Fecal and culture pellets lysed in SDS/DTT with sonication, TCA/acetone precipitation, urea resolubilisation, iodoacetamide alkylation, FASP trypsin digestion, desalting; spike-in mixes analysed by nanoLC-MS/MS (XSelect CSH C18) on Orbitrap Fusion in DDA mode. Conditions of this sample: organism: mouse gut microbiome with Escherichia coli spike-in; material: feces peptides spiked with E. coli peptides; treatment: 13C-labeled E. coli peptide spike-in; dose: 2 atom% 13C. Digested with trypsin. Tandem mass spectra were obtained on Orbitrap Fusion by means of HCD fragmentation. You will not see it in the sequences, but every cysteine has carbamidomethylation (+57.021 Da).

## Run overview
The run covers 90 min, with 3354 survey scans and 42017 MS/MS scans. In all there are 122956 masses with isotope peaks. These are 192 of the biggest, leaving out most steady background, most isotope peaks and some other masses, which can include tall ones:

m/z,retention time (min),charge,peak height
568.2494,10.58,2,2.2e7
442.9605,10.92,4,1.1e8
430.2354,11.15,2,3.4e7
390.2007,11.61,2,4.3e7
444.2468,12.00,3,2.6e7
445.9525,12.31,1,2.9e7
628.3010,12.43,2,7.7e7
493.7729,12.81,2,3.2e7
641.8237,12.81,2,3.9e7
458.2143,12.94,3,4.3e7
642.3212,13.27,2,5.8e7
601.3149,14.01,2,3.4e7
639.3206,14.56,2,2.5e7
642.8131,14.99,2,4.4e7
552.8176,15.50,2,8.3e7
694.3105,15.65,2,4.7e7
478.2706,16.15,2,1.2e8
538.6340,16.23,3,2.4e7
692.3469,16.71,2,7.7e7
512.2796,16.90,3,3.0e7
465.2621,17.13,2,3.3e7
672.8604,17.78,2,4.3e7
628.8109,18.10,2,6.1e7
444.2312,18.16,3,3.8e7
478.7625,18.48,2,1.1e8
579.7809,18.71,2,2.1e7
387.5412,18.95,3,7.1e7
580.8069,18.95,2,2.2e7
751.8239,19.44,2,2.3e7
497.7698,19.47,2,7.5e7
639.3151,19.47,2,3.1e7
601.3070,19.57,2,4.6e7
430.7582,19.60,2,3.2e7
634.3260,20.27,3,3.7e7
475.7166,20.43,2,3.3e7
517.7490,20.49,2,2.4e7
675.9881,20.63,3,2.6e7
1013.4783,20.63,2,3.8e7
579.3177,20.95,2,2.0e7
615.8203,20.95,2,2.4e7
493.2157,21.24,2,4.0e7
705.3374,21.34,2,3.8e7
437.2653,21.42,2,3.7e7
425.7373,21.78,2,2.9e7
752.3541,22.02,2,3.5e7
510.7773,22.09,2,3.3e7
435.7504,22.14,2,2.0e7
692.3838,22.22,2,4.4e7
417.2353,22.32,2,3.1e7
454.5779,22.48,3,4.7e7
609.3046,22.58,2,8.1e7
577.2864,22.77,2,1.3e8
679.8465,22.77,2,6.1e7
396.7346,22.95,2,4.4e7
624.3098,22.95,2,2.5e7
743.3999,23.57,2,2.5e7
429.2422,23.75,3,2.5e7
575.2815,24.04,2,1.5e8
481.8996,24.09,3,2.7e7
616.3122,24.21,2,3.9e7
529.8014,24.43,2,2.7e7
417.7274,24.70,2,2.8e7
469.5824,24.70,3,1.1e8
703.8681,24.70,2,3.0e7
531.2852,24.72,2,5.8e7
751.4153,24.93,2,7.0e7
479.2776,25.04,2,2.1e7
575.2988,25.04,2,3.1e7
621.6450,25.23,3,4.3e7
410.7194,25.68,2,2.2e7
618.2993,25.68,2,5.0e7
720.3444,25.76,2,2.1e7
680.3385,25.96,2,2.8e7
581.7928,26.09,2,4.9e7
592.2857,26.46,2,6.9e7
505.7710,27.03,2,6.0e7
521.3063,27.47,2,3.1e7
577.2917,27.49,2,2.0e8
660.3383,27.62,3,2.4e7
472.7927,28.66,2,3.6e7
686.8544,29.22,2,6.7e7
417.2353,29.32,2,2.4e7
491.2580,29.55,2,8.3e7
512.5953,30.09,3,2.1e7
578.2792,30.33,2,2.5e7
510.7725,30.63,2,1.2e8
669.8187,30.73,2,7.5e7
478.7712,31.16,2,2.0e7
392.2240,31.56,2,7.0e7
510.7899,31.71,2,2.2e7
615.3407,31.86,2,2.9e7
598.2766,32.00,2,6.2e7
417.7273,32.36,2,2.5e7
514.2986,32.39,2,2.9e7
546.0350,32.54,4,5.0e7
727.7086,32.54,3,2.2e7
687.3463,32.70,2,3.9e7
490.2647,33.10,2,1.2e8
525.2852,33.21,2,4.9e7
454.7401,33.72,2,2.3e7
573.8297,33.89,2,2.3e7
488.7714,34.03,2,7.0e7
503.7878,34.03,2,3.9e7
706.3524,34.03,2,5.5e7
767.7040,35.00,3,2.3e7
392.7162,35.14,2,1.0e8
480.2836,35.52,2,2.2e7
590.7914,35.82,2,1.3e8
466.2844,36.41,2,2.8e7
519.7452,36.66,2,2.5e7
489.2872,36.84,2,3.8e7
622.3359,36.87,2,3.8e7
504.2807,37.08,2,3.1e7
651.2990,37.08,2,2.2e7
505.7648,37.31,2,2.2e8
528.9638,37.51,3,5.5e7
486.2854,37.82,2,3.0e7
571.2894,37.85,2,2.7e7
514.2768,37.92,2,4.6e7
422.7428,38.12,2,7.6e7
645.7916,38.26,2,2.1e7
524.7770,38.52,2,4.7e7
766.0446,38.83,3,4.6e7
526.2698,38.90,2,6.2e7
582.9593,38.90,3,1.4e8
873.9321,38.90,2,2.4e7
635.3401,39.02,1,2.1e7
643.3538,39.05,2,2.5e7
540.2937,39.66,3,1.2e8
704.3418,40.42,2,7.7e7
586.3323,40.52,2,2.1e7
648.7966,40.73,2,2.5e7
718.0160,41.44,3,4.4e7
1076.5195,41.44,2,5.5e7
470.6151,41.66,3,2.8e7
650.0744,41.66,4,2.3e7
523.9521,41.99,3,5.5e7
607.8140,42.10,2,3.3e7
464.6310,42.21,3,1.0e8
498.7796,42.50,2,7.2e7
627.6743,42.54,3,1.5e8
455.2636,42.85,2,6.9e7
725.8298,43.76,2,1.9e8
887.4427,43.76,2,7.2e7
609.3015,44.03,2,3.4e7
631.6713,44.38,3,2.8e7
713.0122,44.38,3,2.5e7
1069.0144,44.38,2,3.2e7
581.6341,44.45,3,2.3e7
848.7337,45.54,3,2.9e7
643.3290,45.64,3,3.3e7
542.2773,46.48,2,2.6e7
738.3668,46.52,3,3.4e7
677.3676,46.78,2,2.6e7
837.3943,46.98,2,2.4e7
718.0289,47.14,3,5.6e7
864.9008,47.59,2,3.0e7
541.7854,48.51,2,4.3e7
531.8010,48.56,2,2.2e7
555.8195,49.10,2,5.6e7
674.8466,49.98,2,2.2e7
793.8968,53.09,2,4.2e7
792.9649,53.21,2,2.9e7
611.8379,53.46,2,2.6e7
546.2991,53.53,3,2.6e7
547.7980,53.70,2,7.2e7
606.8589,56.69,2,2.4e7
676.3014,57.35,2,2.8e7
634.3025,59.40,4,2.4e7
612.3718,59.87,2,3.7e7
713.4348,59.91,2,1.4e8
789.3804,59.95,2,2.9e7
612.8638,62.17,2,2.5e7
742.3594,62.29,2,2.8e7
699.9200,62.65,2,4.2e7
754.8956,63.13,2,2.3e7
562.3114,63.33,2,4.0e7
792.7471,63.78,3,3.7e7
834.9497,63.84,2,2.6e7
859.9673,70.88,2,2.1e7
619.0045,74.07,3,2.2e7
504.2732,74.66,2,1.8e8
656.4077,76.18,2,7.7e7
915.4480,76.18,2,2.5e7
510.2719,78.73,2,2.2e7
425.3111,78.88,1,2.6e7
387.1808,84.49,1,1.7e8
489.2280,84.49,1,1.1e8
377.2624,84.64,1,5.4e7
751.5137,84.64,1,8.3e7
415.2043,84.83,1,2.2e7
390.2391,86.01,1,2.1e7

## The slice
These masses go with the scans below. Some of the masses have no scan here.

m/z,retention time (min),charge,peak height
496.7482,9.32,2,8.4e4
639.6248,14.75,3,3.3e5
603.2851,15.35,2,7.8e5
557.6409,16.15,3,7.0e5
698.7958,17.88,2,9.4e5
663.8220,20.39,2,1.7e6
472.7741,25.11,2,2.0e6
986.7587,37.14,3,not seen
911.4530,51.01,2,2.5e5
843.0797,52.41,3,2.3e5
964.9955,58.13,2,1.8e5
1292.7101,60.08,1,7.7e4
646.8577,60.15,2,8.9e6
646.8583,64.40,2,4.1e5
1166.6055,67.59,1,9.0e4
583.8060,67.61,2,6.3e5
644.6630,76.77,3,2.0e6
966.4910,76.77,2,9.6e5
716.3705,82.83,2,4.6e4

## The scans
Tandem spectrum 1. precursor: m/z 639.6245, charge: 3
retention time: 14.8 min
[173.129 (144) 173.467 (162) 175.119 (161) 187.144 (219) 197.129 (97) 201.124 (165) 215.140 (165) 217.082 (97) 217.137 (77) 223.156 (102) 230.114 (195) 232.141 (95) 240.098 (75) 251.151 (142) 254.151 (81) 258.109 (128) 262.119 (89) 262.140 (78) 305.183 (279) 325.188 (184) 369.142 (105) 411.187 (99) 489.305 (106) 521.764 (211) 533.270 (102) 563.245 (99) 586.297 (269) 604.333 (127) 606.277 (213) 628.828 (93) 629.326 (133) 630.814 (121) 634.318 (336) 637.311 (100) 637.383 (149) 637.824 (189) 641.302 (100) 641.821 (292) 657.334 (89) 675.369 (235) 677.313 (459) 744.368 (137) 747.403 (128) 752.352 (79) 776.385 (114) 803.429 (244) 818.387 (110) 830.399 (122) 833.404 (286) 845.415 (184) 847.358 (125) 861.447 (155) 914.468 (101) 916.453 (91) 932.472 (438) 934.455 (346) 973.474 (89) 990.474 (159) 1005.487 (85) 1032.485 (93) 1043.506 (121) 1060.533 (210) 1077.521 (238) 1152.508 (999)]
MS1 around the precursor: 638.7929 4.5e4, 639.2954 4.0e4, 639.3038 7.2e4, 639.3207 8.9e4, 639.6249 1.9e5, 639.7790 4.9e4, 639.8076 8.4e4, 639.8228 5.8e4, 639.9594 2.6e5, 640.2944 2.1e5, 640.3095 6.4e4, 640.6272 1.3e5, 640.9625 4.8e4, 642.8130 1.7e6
Peaks accounted for:
y2	262.140
b3	411.187
y5	606.277
y6	677.313
b6	752.352
y7	776.385
y8	833.404
y9-H2O	916.453
y9	934.455
y10	1005.487
Sequences that fit: {"ICHLNNCATGVATQDDK": 0.99}

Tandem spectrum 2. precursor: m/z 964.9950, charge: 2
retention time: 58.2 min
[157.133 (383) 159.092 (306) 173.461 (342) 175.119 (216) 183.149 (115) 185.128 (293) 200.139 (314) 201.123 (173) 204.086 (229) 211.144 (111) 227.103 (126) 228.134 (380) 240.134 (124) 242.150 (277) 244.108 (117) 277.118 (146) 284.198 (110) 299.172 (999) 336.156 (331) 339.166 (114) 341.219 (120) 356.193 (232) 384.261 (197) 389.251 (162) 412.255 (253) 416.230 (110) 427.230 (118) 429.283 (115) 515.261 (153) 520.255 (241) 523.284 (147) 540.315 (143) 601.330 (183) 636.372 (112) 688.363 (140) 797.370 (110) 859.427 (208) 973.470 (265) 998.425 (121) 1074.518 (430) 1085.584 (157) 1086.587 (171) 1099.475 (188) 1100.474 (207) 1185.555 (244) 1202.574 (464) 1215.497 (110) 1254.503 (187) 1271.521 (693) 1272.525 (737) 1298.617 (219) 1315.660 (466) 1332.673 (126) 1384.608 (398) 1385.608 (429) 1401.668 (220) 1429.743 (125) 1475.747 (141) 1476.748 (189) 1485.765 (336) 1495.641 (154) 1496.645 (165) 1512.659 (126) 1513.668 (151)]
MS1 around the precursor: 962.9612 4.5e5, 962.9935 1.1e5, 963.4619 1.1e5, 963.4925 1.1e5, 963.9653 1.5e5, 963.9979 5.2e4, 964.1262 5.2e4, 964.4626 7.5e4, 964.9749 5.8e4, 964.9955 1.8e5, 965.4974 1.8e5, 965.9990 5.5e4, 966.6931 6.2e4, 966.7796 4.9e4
Peaks accounted for:
immonium W	159.092
y1	175.119
b2	201.123
b3-H2O	240.134
int GLL	284.198
y3	389.251
int GLLQ	412.255
y5	601.330
y6	688.363
y8	859.427
y9	973.470
y10	1074.518
y11-NH3	1185.555
y11	1202.574
y12	1315.660
y14	1485.765
Sequences that fit: {"VTGWGLLQTNGNSPDTLR": 0.99}

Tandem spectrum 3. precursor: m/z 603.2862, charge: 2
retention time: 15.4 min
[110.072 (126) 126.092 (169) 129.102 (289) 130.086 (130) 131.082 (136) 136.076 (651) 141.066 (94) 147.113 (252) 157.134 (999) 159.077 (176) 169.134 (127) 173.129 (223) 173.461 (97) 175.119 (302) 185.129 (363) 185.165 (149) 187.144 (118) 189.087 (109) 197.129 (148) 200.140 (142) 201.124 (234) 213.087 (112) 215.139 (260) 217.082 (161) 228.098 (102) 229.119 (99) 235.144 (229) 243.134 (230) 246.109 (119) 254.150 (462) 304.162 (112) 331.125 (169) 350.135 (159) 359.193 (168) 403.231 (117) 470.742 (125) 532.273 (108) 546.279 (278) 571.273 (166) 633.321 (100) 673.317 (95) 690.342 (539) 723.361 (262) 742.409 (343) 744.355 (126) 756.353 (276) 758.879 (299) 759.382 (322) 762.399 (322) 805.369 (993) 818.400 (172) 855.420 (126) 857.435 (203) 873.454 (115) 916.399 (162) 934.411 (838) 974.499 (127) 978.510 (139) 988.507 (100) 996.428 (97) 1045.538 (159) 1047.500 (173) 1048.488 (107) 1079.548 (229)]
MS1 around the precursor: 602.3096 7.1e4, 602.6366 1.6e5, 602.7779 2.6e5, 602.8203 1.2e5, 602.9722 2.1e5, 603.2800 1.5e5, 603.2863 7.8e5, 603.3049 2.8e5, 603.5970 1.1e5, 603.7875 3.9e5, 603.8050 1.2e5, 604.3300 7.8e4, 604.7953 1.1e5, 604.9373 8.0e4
Peaks accounted for:
a2	131.082
b2-H2O	141.066
b2	159.077
y1	175.119
b3-H2O	254.150
y2	304.162
y3	403.231
y4	532.273
y5	633.321
y6-NH3	673.317
y6	690.342
y7	805.369
y8-H2O	916.399
y8	934.411
y9	1047.500
Sequences that fit: {"GTLEDGTEVER": 0.99}

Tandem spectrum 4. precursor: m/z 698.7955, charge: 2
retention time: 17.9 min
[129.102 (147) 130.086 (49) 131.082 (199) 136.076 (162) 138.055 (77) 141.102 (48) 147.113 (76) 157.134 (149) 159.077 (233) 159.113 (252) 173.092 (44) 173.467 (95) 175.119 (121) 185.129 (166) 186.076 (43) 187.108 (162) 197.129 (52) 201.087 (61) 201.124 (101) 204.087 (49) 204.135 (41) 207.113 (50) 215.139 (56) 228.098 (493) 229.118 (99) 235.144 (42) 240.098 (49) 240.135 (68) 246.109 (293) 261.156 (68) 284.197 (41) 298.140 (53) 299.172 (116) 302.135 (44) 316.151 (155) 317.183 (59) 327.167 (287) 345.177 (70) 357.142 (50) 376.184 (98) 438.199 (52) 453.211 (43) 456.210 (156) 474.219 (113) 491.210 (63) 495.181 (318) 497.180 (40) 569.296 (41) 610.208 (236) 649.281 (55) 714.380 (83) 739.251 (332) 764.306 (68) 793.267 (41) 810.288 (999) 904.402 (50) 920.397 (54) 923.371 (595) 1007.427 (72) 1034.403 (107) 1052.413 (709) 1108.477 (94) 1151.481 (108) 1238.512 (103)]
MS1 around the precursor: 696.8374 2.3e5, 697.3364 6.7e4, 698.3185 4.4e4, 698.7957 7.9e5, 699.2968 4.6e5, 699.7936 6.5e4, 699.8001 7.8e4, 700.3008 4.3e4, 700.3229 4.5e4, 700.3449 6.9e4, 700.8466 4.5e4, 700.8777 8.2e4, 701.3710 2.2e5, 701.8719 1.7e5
Peaks accounted for:
a2	131.082
int IA-CO	157.134
b2	159.077
int SV-CO	159.113
int AE-CO	173.092
y1	175.119
int IA	185.129
int SV	187.108
int AE	201.087
int VE-CO	201.124
b3-H2O	228.098
int VE	229.118
b3	246.109
int SVE-H2O	298.140
int SVE	316.151
a4	317.183
b4-H2O	327.167
b4	345.177
b5-H2O	456.210
b5	474.219
y3	495.181
b6-H2O	569.296
y4	610.208
y5	739.251
y6-NH3	793.267
y6	810.288
y7	923.371
y8-H2O	1034.403
y8	1052.413
y9	1151.481
y10	1238.512
Sequences that fit: {"SASVEIAEDCCR": 0.99}

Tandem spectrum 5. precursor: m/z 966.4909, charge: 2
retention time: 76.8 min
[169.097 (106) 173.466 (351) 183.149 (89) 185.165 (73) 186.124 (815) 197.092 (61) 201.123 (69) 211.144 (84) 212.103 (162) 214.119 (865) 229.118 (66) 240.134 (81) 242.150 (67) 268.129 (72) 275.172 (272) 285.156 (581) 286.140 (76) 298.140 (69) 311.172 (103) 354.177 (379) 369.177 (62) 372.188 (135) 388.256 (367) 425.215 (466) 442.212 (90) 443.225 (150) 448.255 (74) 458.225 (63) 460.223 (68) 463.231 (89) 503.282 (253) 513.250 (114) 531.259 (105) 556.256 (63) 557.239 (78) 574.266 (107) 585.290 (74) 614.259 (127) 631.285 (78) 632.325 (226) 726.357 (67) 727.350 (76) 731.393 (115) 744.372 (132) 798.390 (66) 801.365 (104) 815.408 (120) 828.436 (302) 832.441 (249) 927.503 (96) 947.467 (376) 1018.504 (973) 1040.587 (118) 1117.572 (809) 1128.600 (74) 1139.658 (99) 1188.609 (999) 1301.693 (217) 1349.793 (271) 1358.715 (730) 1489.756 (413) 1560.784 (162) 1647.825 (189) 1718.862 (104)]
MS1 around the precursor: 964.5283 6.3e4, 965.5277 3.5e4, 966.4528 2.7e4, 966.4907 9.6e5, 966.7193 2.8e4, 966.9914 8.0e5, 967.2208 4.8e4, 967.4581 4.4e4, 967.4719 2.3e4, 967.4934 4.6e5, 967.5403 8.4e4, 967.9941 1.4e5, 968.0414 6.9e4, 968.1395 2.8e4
Peaks accounted for:
a2	186.124
b2-NH3	197.092
y2-NH3	201.123
b2	214.119
int VE	229.118
int GLA	242.150
b3-NH3	268.129
y3	275.172
b3	285.156
int VAD	286.140
b4-H2O	354.177
b4	372.188
y4	388.256
b5-H2O	425.215
b5	443.225
y5	503.282
b6-H2O	556.256
b6-NH3	557.239
b6	574.266
b7-NH3	614.259
b7	631.285
y6	632.325
b8-H2O	726.357
b8-NH3	727.350
y7	731.393
b8	744.372
b9	815.408
y8	832.441
y9	947.467
y10	1018.504
y11	1117.572
y12	1188.609
y13	1301.693
y14	1358.715
y15	1489.756
y16	1560.784
y17	1647.825
y18	1718.862
Sequences that fit: {"NVASAMGLAVADTVEDLGAK": 0.99}

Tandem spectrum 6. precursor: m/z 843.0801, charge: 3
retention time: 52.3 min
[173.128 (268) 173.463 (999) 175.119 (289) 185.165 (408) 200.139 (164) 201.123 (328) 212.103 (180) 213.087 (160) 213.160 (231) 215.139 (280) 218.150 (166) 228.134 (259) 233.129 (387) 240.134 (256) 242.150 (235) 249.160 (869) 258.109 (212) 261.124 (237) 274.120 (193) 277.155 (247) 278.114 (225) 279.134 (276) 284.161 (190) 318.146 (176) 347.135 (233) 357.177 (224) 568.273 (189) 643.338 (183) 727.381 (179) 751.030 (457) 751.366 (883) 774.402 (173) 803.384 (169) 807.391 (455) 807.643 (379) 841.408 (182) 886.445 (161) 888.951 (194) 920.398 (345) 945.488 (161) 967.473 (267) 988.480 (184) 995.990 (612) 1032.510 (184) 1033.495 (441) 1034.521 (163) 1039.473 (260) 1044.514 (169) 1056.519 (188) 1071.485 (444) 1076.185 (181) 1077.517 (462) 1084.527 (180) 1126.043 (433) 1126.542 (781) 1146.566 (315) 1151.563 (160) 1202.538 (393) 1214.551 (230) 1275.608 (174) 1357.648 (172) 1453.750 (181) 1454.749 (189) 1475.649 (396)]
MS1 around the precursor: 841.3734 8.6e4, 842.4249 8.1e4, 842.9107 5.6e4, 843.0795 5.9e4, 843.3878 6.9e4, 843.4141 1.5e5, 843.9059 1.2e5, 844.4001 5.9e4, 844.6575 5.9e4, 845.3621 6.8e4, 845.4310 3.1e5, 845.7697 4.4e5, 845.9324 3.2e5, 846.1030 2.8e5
Peaks accounted for:
y2-H2O	200.139
y2-NH3	201.123
y2	218.150
a2	249.160
b2	277.155
int PYG	318.146
int LDQ	357.177
y11++	643.338
y13++	727.381
y20+++	751.030
y20+++ 13C	751.366
y8	945.488
y17++	967.473
y18++	995.990
y19++	1077.517
y20++	1126.043
y20++ 13C	1126.542
y13	1453.750
y13 13C	1454.749
Sequences that fit: {"LYPYGYTSEPAPDKEELDQLAK": 0.90}

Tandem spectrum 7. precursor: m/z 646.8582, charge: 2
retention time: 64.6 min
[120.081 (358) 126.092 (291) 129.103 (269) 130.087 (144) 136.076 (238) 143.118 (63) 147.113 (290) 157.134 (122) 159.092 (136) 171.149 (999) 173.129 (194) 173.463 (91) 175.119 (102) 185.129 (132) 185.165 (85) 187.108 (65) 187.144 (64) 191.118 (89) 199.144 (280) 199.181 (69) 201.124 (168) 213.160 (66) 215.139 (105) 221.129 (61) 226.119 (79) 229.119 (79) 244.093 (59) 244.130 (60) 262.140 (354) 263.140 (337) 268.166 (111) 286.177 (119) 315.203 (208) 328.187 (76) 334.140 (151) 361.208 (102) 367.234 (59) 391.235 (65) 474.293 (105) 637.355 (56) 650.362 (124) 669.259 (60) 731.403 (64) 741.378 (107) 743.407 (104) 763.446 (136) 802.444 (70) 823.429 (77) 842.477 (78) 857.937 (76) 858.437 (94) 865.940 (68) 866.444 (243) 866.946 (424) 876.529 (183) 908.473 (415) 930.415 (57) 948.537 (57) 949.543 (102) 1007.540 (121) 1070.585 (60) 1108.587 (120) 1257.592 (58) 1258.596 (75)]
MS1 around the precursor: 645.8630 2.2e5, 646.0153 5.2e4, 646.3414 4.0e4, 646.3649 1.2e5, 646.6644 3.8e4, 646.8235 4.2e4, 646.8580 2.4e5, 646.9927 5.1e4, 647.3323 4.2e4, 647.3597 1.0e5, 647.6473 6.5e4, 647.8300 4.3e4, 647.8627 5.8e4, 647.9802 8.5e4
Peaks accounted for: nothing assigned
Sequences that fit: no peptide assigned

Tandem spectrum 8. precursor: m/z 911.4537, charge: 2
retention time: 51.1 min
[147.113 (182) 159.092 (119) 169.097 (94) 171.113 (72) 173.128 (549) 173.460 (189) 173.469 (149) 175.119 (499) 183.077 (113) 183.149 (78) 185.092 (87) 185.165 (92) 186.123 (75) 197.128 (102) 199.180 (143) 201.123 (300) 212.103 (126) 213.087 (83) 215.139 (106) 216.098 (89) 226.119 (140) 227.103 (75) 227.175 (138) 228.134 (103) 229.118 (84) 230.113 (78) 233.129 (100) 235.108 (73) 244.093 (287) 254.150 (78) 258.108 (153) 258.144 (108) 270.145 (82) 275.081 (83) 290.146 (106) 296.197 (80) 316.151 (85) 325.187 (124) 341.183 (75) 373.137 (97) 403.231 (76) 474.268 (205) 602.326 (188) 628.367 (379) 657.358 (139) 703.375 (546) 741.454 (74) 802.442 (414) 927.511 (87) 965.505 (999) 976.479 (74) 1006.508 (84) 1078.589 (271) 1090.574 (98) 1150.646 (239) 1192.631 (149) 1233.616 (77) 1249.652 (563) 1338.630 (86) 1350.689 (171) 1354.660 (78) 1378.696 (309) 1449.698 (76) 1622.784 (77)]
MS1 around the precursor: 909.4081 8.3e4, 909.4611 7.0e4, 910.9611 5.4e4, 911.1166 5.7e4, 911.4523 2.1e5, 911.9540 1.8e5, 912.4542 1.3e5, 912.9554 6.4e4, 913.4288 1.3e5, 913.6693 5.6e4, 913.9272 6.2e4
Peaks accounted for:
a2	173.128
y1	175.119
b2	201.123
int TQ-H2O	212.103
int DQ-CO	216.098
int NI	228.134
int ID	229.118
int TQ	230.113
int DQ	244.093
int QE	258.108
y2	290.146
b3	316.151
int DQE	373.137
y3	403.231
y4	474.268
y5	602.326
y6	703.375
y7	802.442
y8	965.505
y9	1078.589
y10	1192.631
y11	1249.652
y12	1378.696
Sequences that fit: {"SIDQEGNIYVTQALDR": 0.99}

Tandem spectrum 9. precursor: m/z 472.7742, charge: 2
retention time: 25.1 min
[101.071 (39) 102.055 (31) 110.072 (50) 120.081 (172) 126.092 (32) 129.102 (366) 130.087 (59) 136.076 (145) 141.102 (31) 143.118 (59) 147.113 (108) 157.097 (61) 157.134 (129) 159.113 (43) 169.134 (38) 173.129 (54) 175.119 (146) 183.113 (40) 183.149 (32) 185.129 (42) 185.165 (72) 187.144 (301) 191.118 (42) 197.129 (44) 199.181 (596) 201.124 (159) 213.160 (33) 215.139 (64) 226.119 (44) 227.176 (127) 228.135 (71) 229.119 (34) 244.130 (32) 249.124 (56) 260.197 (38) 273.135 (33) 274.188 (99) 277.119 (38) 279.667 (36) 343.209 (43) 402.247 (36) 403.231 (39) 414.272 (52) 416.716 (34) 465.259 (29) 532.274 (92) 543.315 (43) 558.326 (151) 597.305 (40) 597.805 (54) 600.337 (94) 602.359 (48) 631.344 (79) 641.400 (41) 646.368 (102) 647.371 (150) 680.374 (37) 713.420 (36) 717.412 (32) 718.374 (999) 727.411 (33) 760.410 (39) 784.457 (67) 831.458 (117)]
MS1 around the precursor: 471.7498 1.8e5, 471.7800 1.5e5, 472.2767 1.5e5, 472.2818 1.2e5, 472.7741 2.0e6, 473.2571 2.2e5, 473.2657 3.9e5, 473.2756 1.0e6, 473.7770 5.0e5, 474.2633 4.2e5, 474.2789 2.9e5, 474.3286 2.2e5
Peaks accounted for:
immonium E	102.055
y1	175.119
a2	199.181
b2	227.176
y3	403.231
y5	631.344
y6	718.374
y7	831.458
Sequences that fit: {"LISDIVER": 0.90}

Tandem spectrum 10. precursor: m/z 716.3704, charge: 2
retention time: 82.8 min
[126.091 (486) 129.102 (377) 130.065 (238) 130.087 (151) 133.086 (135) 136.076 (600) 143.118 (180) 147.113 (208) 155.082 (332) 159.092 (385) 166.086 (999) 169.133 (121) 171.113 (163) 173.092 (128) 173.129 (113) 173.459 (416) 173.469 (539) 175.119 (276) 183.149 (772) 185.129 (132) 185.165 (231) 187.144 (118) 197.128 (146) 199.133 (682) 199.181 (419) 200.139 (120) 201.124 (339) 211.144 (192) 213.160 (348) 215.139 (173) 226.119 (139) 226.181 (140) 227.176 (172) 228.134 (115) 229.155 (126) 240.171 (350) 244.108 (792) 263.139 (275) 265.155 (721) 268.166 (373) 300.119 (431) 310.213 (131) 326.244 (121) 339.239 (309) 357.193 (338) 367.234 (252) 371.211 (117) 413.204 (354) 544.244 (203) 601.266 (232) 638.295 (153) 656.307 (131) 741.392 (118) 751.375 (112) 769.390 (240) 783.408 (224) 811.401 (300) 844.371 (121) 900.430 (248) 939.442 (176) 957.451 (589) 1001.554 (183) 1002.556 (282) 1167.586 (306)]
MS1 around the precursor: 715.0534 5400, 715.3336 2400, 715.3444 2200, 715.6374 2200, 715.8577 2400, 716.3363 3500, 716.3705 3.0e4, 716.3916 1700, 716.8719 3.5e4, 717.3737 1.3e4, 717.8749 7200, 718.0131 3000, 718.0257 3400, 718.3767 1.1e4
Peaks accounted for:
immonium W	159.092
y1	166.086
b2	244.108
y2	265.155
int GLP	268.166
int PSD	300.119
int PIV	310.213
b3	357.193
int GPIV	367.234
int LPSD	413.204
int PSDLM	544.244
int PSDLMG	601.266
b6-H2O	638.295
b6	656.307
a7	741.392
b7-H2O	751.375
b7	769.390
b8	900.430
b9-H2O	939.442
b9	957.451
b11	1167.586
Sequences that fit: {"WGLPSDLMGPIVF": 0.99}

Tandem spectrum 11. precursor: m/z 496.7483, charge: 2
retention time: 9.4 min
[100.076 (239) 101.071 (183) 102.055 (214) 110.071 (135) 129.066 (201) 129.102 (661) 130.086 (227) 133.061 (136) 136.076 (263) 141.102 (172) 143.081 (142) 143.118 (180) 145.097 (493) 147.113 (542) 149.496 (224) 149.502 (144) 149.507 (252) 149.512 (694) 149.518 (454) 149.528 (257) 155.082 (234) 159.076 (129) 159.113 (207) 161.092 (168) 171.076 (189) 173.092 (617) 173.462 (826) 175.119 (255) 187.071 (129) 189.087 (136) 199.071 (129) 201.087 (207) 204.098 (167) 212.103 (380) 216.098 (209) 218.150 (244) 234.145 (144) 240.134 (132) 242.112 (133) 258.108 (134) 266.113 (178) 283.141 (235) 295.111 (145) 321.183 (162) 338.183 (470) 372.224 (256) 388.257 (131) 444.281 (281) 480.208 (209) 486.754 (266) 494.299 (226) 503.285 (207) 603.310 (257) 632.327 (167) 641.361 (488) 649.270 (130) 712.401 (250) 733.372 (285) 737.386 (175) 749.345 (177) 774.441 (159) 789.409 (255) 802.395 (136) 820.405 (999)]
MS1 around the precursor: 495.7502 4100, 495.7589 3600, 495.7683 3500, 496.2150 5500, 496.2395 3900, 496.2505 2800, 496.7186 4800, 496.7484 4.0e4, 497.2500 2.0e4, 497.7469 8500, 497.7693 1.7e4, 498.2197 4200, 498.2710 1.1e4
Peaks accounted for:
immonium E	102.055
y1-H2O	129.102
y1-NH3	130.086
a2	145.097
y1	147.113
b2-H2O	155.082
b2	173.092
y2	218.150
b3-H2O	242.112
y4	388.257
y5	503.285
y6	632.327
y7	733.372
y8-H2O	802.395
y8	820.405
Sequences that fit: {"ATSTEDGLAK": 0.99}

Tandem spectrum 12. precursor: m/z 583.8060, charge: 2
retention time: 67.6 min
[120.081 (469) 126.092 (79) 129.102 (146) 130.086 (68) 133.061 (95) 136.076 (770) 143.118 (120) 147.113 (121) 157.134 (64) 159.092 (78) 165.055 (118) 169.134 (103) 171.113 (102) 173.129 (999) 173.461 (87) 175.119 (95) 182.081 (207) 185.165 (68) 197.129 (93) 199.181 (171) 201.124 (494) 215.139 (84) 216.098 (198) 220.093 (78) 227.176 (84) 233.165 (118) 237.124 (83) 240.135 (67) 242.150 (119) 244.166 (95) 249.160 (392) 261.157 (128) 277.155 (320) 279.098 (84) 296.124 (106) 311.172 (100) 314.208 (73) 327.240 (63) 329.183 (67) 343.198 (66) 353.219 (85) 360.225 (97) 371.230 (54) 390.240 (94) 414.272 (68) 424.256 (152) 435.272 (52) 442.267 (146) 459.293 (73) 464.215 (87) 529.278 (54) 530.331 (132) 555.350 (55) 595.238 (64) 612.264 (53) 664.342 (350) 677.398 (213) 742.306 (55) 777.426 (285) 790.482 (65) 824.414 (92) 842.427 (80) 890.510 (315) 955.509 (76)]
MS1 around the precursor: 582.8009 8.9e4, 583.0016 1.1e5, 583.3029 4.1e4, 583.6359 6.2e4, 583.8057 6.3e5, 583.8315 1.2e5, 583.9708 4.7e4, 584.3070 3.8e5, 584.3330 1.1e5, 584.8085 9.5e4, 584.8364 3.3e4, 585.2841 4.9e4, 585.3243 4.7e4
Peaks accounted for:
immonium Y	136.076
a2	173.129
y1	182.081
b2	201.124
int IGA	242.150
y2-NH3	279.098
y2	296.124
int ITN-H2O	311.172
b3	314.208
int ITN	329.183
int GAIT	343.198
b4-H2O	353.219
b4	371.230
a5	414.272
b5-H2O	424.256
b5	442.267
b6	555.350
y5-NH3	595.238
y5	612.264
Sequences that fit: {"SIIGAITNTNY": 0.99}

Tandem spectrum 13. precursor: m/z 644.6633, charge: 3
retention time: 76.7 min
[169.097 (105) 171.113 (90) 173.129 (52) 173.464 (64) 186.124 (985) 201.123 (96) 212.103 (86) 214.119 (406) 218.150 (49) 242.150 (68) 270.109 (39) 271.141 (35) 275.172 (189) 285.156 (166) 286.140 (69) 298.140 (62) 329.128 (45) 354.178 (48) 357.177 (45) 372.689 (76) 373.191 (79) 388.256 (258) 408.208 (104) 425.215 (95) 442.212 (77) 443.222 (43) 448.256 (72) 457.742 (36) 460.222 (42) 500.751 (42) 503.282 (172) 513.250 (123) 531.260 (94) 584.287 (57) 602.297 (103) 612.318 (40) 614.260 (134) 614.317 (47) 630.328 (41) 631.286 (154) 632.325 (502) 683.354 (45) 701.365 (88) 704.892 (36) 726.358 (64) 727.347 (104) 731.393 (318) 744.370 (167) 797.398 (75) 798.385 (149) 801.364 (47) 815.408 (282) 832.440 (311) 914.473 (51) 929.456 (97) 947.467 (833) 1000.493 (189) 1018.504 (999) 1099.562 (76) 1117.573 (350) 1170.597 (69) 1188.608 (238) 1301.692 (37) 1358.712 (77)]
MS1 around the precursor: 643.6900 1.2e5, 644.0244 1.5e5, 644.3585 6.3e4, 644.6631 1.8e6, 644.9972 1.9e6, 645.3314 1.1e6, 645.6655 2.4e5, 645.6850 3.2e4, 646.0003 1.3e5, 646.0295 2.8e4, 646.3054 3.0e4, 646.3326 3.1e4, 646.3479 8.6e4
The same neutral mass as scan 5, in a different charge state and at about the same time. The peaks in common include that scan's y7, y8, y9, y10, y11, y12, y13 and y14.
Peaks accounted for:
int VA	171.113
a2	186.124
y2-NH3	201.123
b2	214.119
y2	218.150
int GLA	242.150
y3	275.172
b3	285.156
int VAD	286.140
b4-H2O	354.178
int AVAD	357.177
int AMGL	373.191
y4	388.256
y8-NH3++	408.208
b5-H2O	425.215
b5	443.222
y10-H2O++	500.751
y5	503.282
b7-NH3	614.260
y6-H2O	614.317
b7	631.286
y6	632.325
b8-H2O	726.358
b8-NH3	727.347
y7	731.393
b8	744.370
b9-H2O	797.398
b9-NH3	798.385
b9	815.408
y8	832.440
b10	914.473
y9-H2O	929.456
y9	947.467
y10-H2O	1000.493
y10	1018.504
y11-H2O	1099.562
y11	1117.573
y12-H2O	1170.597
y12	1188.608
y13	1301.692
y14	1358.712
Sequences that fit: {"NVASAMGLAVADTVEDLGAK": 0.99}

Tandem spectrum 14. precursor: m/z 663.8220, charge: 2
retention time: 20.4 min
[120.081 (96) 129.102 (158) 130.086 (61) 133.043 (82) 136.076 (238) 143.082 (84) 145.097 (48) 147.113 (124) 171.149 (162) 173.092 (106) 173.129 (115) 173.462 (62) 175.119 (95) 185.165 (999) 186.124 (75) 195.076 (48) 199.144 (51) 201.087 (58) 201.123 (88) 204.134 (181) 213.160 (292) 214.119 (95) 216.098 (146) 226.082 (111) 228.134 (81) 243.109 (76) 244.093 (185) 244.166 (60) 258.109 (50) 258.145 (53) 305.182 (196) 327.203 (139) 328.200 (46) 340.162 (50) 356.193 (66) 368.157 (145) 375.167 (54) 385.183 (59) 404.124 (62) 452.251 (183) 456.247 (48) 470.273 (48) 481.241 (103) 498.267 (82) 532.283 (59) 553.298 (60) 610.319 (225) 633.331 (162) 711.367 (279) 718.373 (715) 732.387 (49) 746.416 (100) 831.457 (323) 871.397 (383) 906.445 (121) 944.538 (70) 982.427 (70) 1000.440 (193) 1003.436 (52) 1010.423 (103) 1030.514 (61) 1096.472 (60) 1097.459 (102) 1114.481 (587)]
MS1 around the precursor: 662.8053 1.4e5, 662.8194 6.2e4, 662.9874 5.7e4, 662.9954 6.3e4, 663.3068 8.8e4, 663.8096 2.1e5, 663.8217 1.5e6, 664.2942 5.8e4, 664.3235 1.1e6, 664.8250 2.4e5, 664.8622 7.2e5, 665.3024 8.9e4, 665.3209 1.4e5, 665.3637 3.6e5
Peaks accounted for:
immonium F	120.081
y1-H2O	129.102
y1-NH3	130.086
immonium C(cam)	133.043
y1	147.113
a2	185.165
y2-H2O	186.124
y2	204.134
b2	213.160
int VN	214.119
int NE-CO	216.098
int NE-H2O	226.082
int NE	244.093
y3	305.182
b3	327.203
int NEC	404.124
y4	452.251
b4	456.247
y5	553.298
y6	610.319
y7	711.367
y8	871.397
y9-H2O	982.427
y9	1000.440
y10-H2O	1096.472
y10-NH3	1097.459
y10	1114.481
Sequences that fit: {"LVNECTGTFTGK": 0.99}

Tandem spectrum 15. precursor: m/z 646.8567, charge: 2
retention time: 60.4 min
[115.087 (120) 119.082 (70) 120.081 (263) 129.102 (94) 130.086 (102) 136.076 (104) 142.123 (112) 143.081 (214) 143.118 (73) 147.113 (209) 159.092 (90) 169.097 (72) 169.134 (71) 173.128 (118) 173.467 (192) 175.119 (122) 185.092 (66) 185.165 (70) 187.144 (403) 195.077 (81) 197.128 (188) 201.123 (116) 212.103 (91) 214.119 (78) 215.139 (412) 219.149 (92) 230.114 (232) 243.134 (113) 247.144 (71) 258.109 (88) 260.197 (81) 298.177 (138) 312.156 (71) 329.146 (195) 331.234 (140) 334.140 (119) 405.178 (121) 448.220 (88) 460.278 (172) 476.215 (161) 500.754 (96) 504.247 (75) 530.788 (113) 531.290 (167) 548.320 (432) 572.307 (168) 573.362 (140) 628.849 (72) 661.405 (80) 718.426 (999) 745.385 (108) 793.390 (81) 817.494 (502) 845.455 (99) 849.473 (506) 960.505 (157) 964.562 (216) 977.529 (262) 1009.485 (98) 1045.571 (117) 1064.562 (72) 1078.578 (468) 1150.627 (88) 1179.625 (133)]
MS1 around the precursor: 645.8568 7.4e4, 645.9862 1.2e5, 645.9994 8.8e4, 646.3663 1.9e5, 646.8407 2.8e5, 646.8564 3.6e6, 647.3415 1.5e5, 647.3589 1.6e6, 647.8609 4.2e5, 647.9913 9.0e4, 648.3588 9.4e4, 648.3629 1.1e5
Peaks accounted for:
a2	115.087
immonium F	120.081
immonium Y	136.076
b2	143.081
y1	175.119
b3	214.119
int AAD	258.109
b4	329.146
int ADF	334.140
int AADF	405.178
a5	448.220
b5	476.215
y4-NH3	531.290
y4	548.320
y5	661.405
y6	718.426
b8	745.385
y7	817.494
y8	964.562
y10	1150.627
Sequences that fit: {"AAADFVGLPLYR": 0.99}

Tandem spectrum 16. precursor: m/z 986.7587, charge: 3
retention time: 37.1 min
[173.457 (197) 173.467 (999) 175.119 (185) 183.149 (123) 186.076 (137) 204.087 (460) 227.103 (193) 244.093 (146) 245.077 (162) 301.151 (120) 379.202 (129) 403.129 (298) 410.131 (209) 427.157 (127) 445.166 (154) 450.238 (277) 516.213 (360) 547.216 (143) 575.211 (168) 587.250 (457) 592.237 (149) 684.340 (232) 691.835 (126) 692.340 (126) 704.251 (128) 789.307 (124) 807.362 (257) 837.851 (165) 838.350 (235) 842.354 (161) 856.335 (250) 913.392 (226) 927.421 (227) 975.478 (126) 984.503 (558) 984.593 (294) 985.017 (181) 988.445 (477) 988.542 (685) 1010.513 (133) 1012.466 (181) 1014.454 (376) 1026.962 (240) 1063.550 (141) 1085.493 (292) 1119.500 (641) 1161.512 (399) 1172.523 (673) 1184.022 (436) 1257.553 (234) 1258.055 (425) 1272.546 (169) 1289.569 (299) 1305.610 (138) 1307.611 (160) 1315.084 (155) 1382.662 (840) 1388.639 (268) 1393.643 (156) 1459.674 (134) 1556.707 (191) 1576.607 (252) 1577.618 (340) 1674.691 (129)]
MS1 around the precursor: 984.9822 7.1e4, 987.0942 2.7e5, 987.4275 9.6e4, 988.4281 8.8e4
Peaks accounted for:
b3	244.093
y3	379.202
b5-H2O	427.157
b5	445.166
y4	450.238
b6-NH3	575.211
b6	592.237
y6	684.340
y14++	691.835
y14++ 13C	692.340
b7-NH3	704.251
y9	927.421
y10	1014.454
y20++	1026.962
y11	1085.493
y22++	1119.500
y12	1172.523
y23++	1184.022
y24++	1257.553
y24++ 13C	1258.055
y14	1382.662
b15	1576.607
b15 13C	1577.618
Sequences that fit: {"ADGSNFEGQCSTHGQPLSASGADYAATMK": 0.90}

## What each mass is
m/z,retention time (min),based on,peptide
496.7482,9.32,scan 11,ATSTEDGLAK
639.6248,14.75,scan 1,ICHLNNCATGVATQDDK
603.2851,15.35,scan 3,GTLEDGTEVER
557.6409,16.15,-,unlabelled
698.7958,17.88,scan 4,SASVEIAEDCCR
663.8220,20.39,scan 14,LVNECTGTFTGK
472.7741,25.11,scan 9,LISDIVER
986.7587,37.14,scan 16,ADGSNFEGQCSTHGQPLSASGADYAATMK
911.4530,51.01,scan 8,SIDQEGNIYVTQALDR
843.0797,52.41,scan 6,LYPYGYTSEPAPDKEELDQLAK
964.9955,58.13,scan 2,VTGWGLLQTNGNSPDTLR
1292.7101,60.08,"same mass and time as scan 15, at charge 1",AAADFVGLPLYR
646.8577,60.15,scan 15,AAADFVGLPLYR
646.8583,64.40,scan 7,unlabelled
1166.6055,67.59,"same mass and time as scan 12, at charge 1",SIIGAITNTNY
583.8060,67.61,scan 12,SIIGAITNTNY
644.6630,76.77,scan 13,NVASAMGLAVADTVEDLGAK
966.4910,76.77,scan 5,NVASAMGLAVADTVEDLGAK
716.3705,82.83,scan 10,WGLPSDLMGPIVF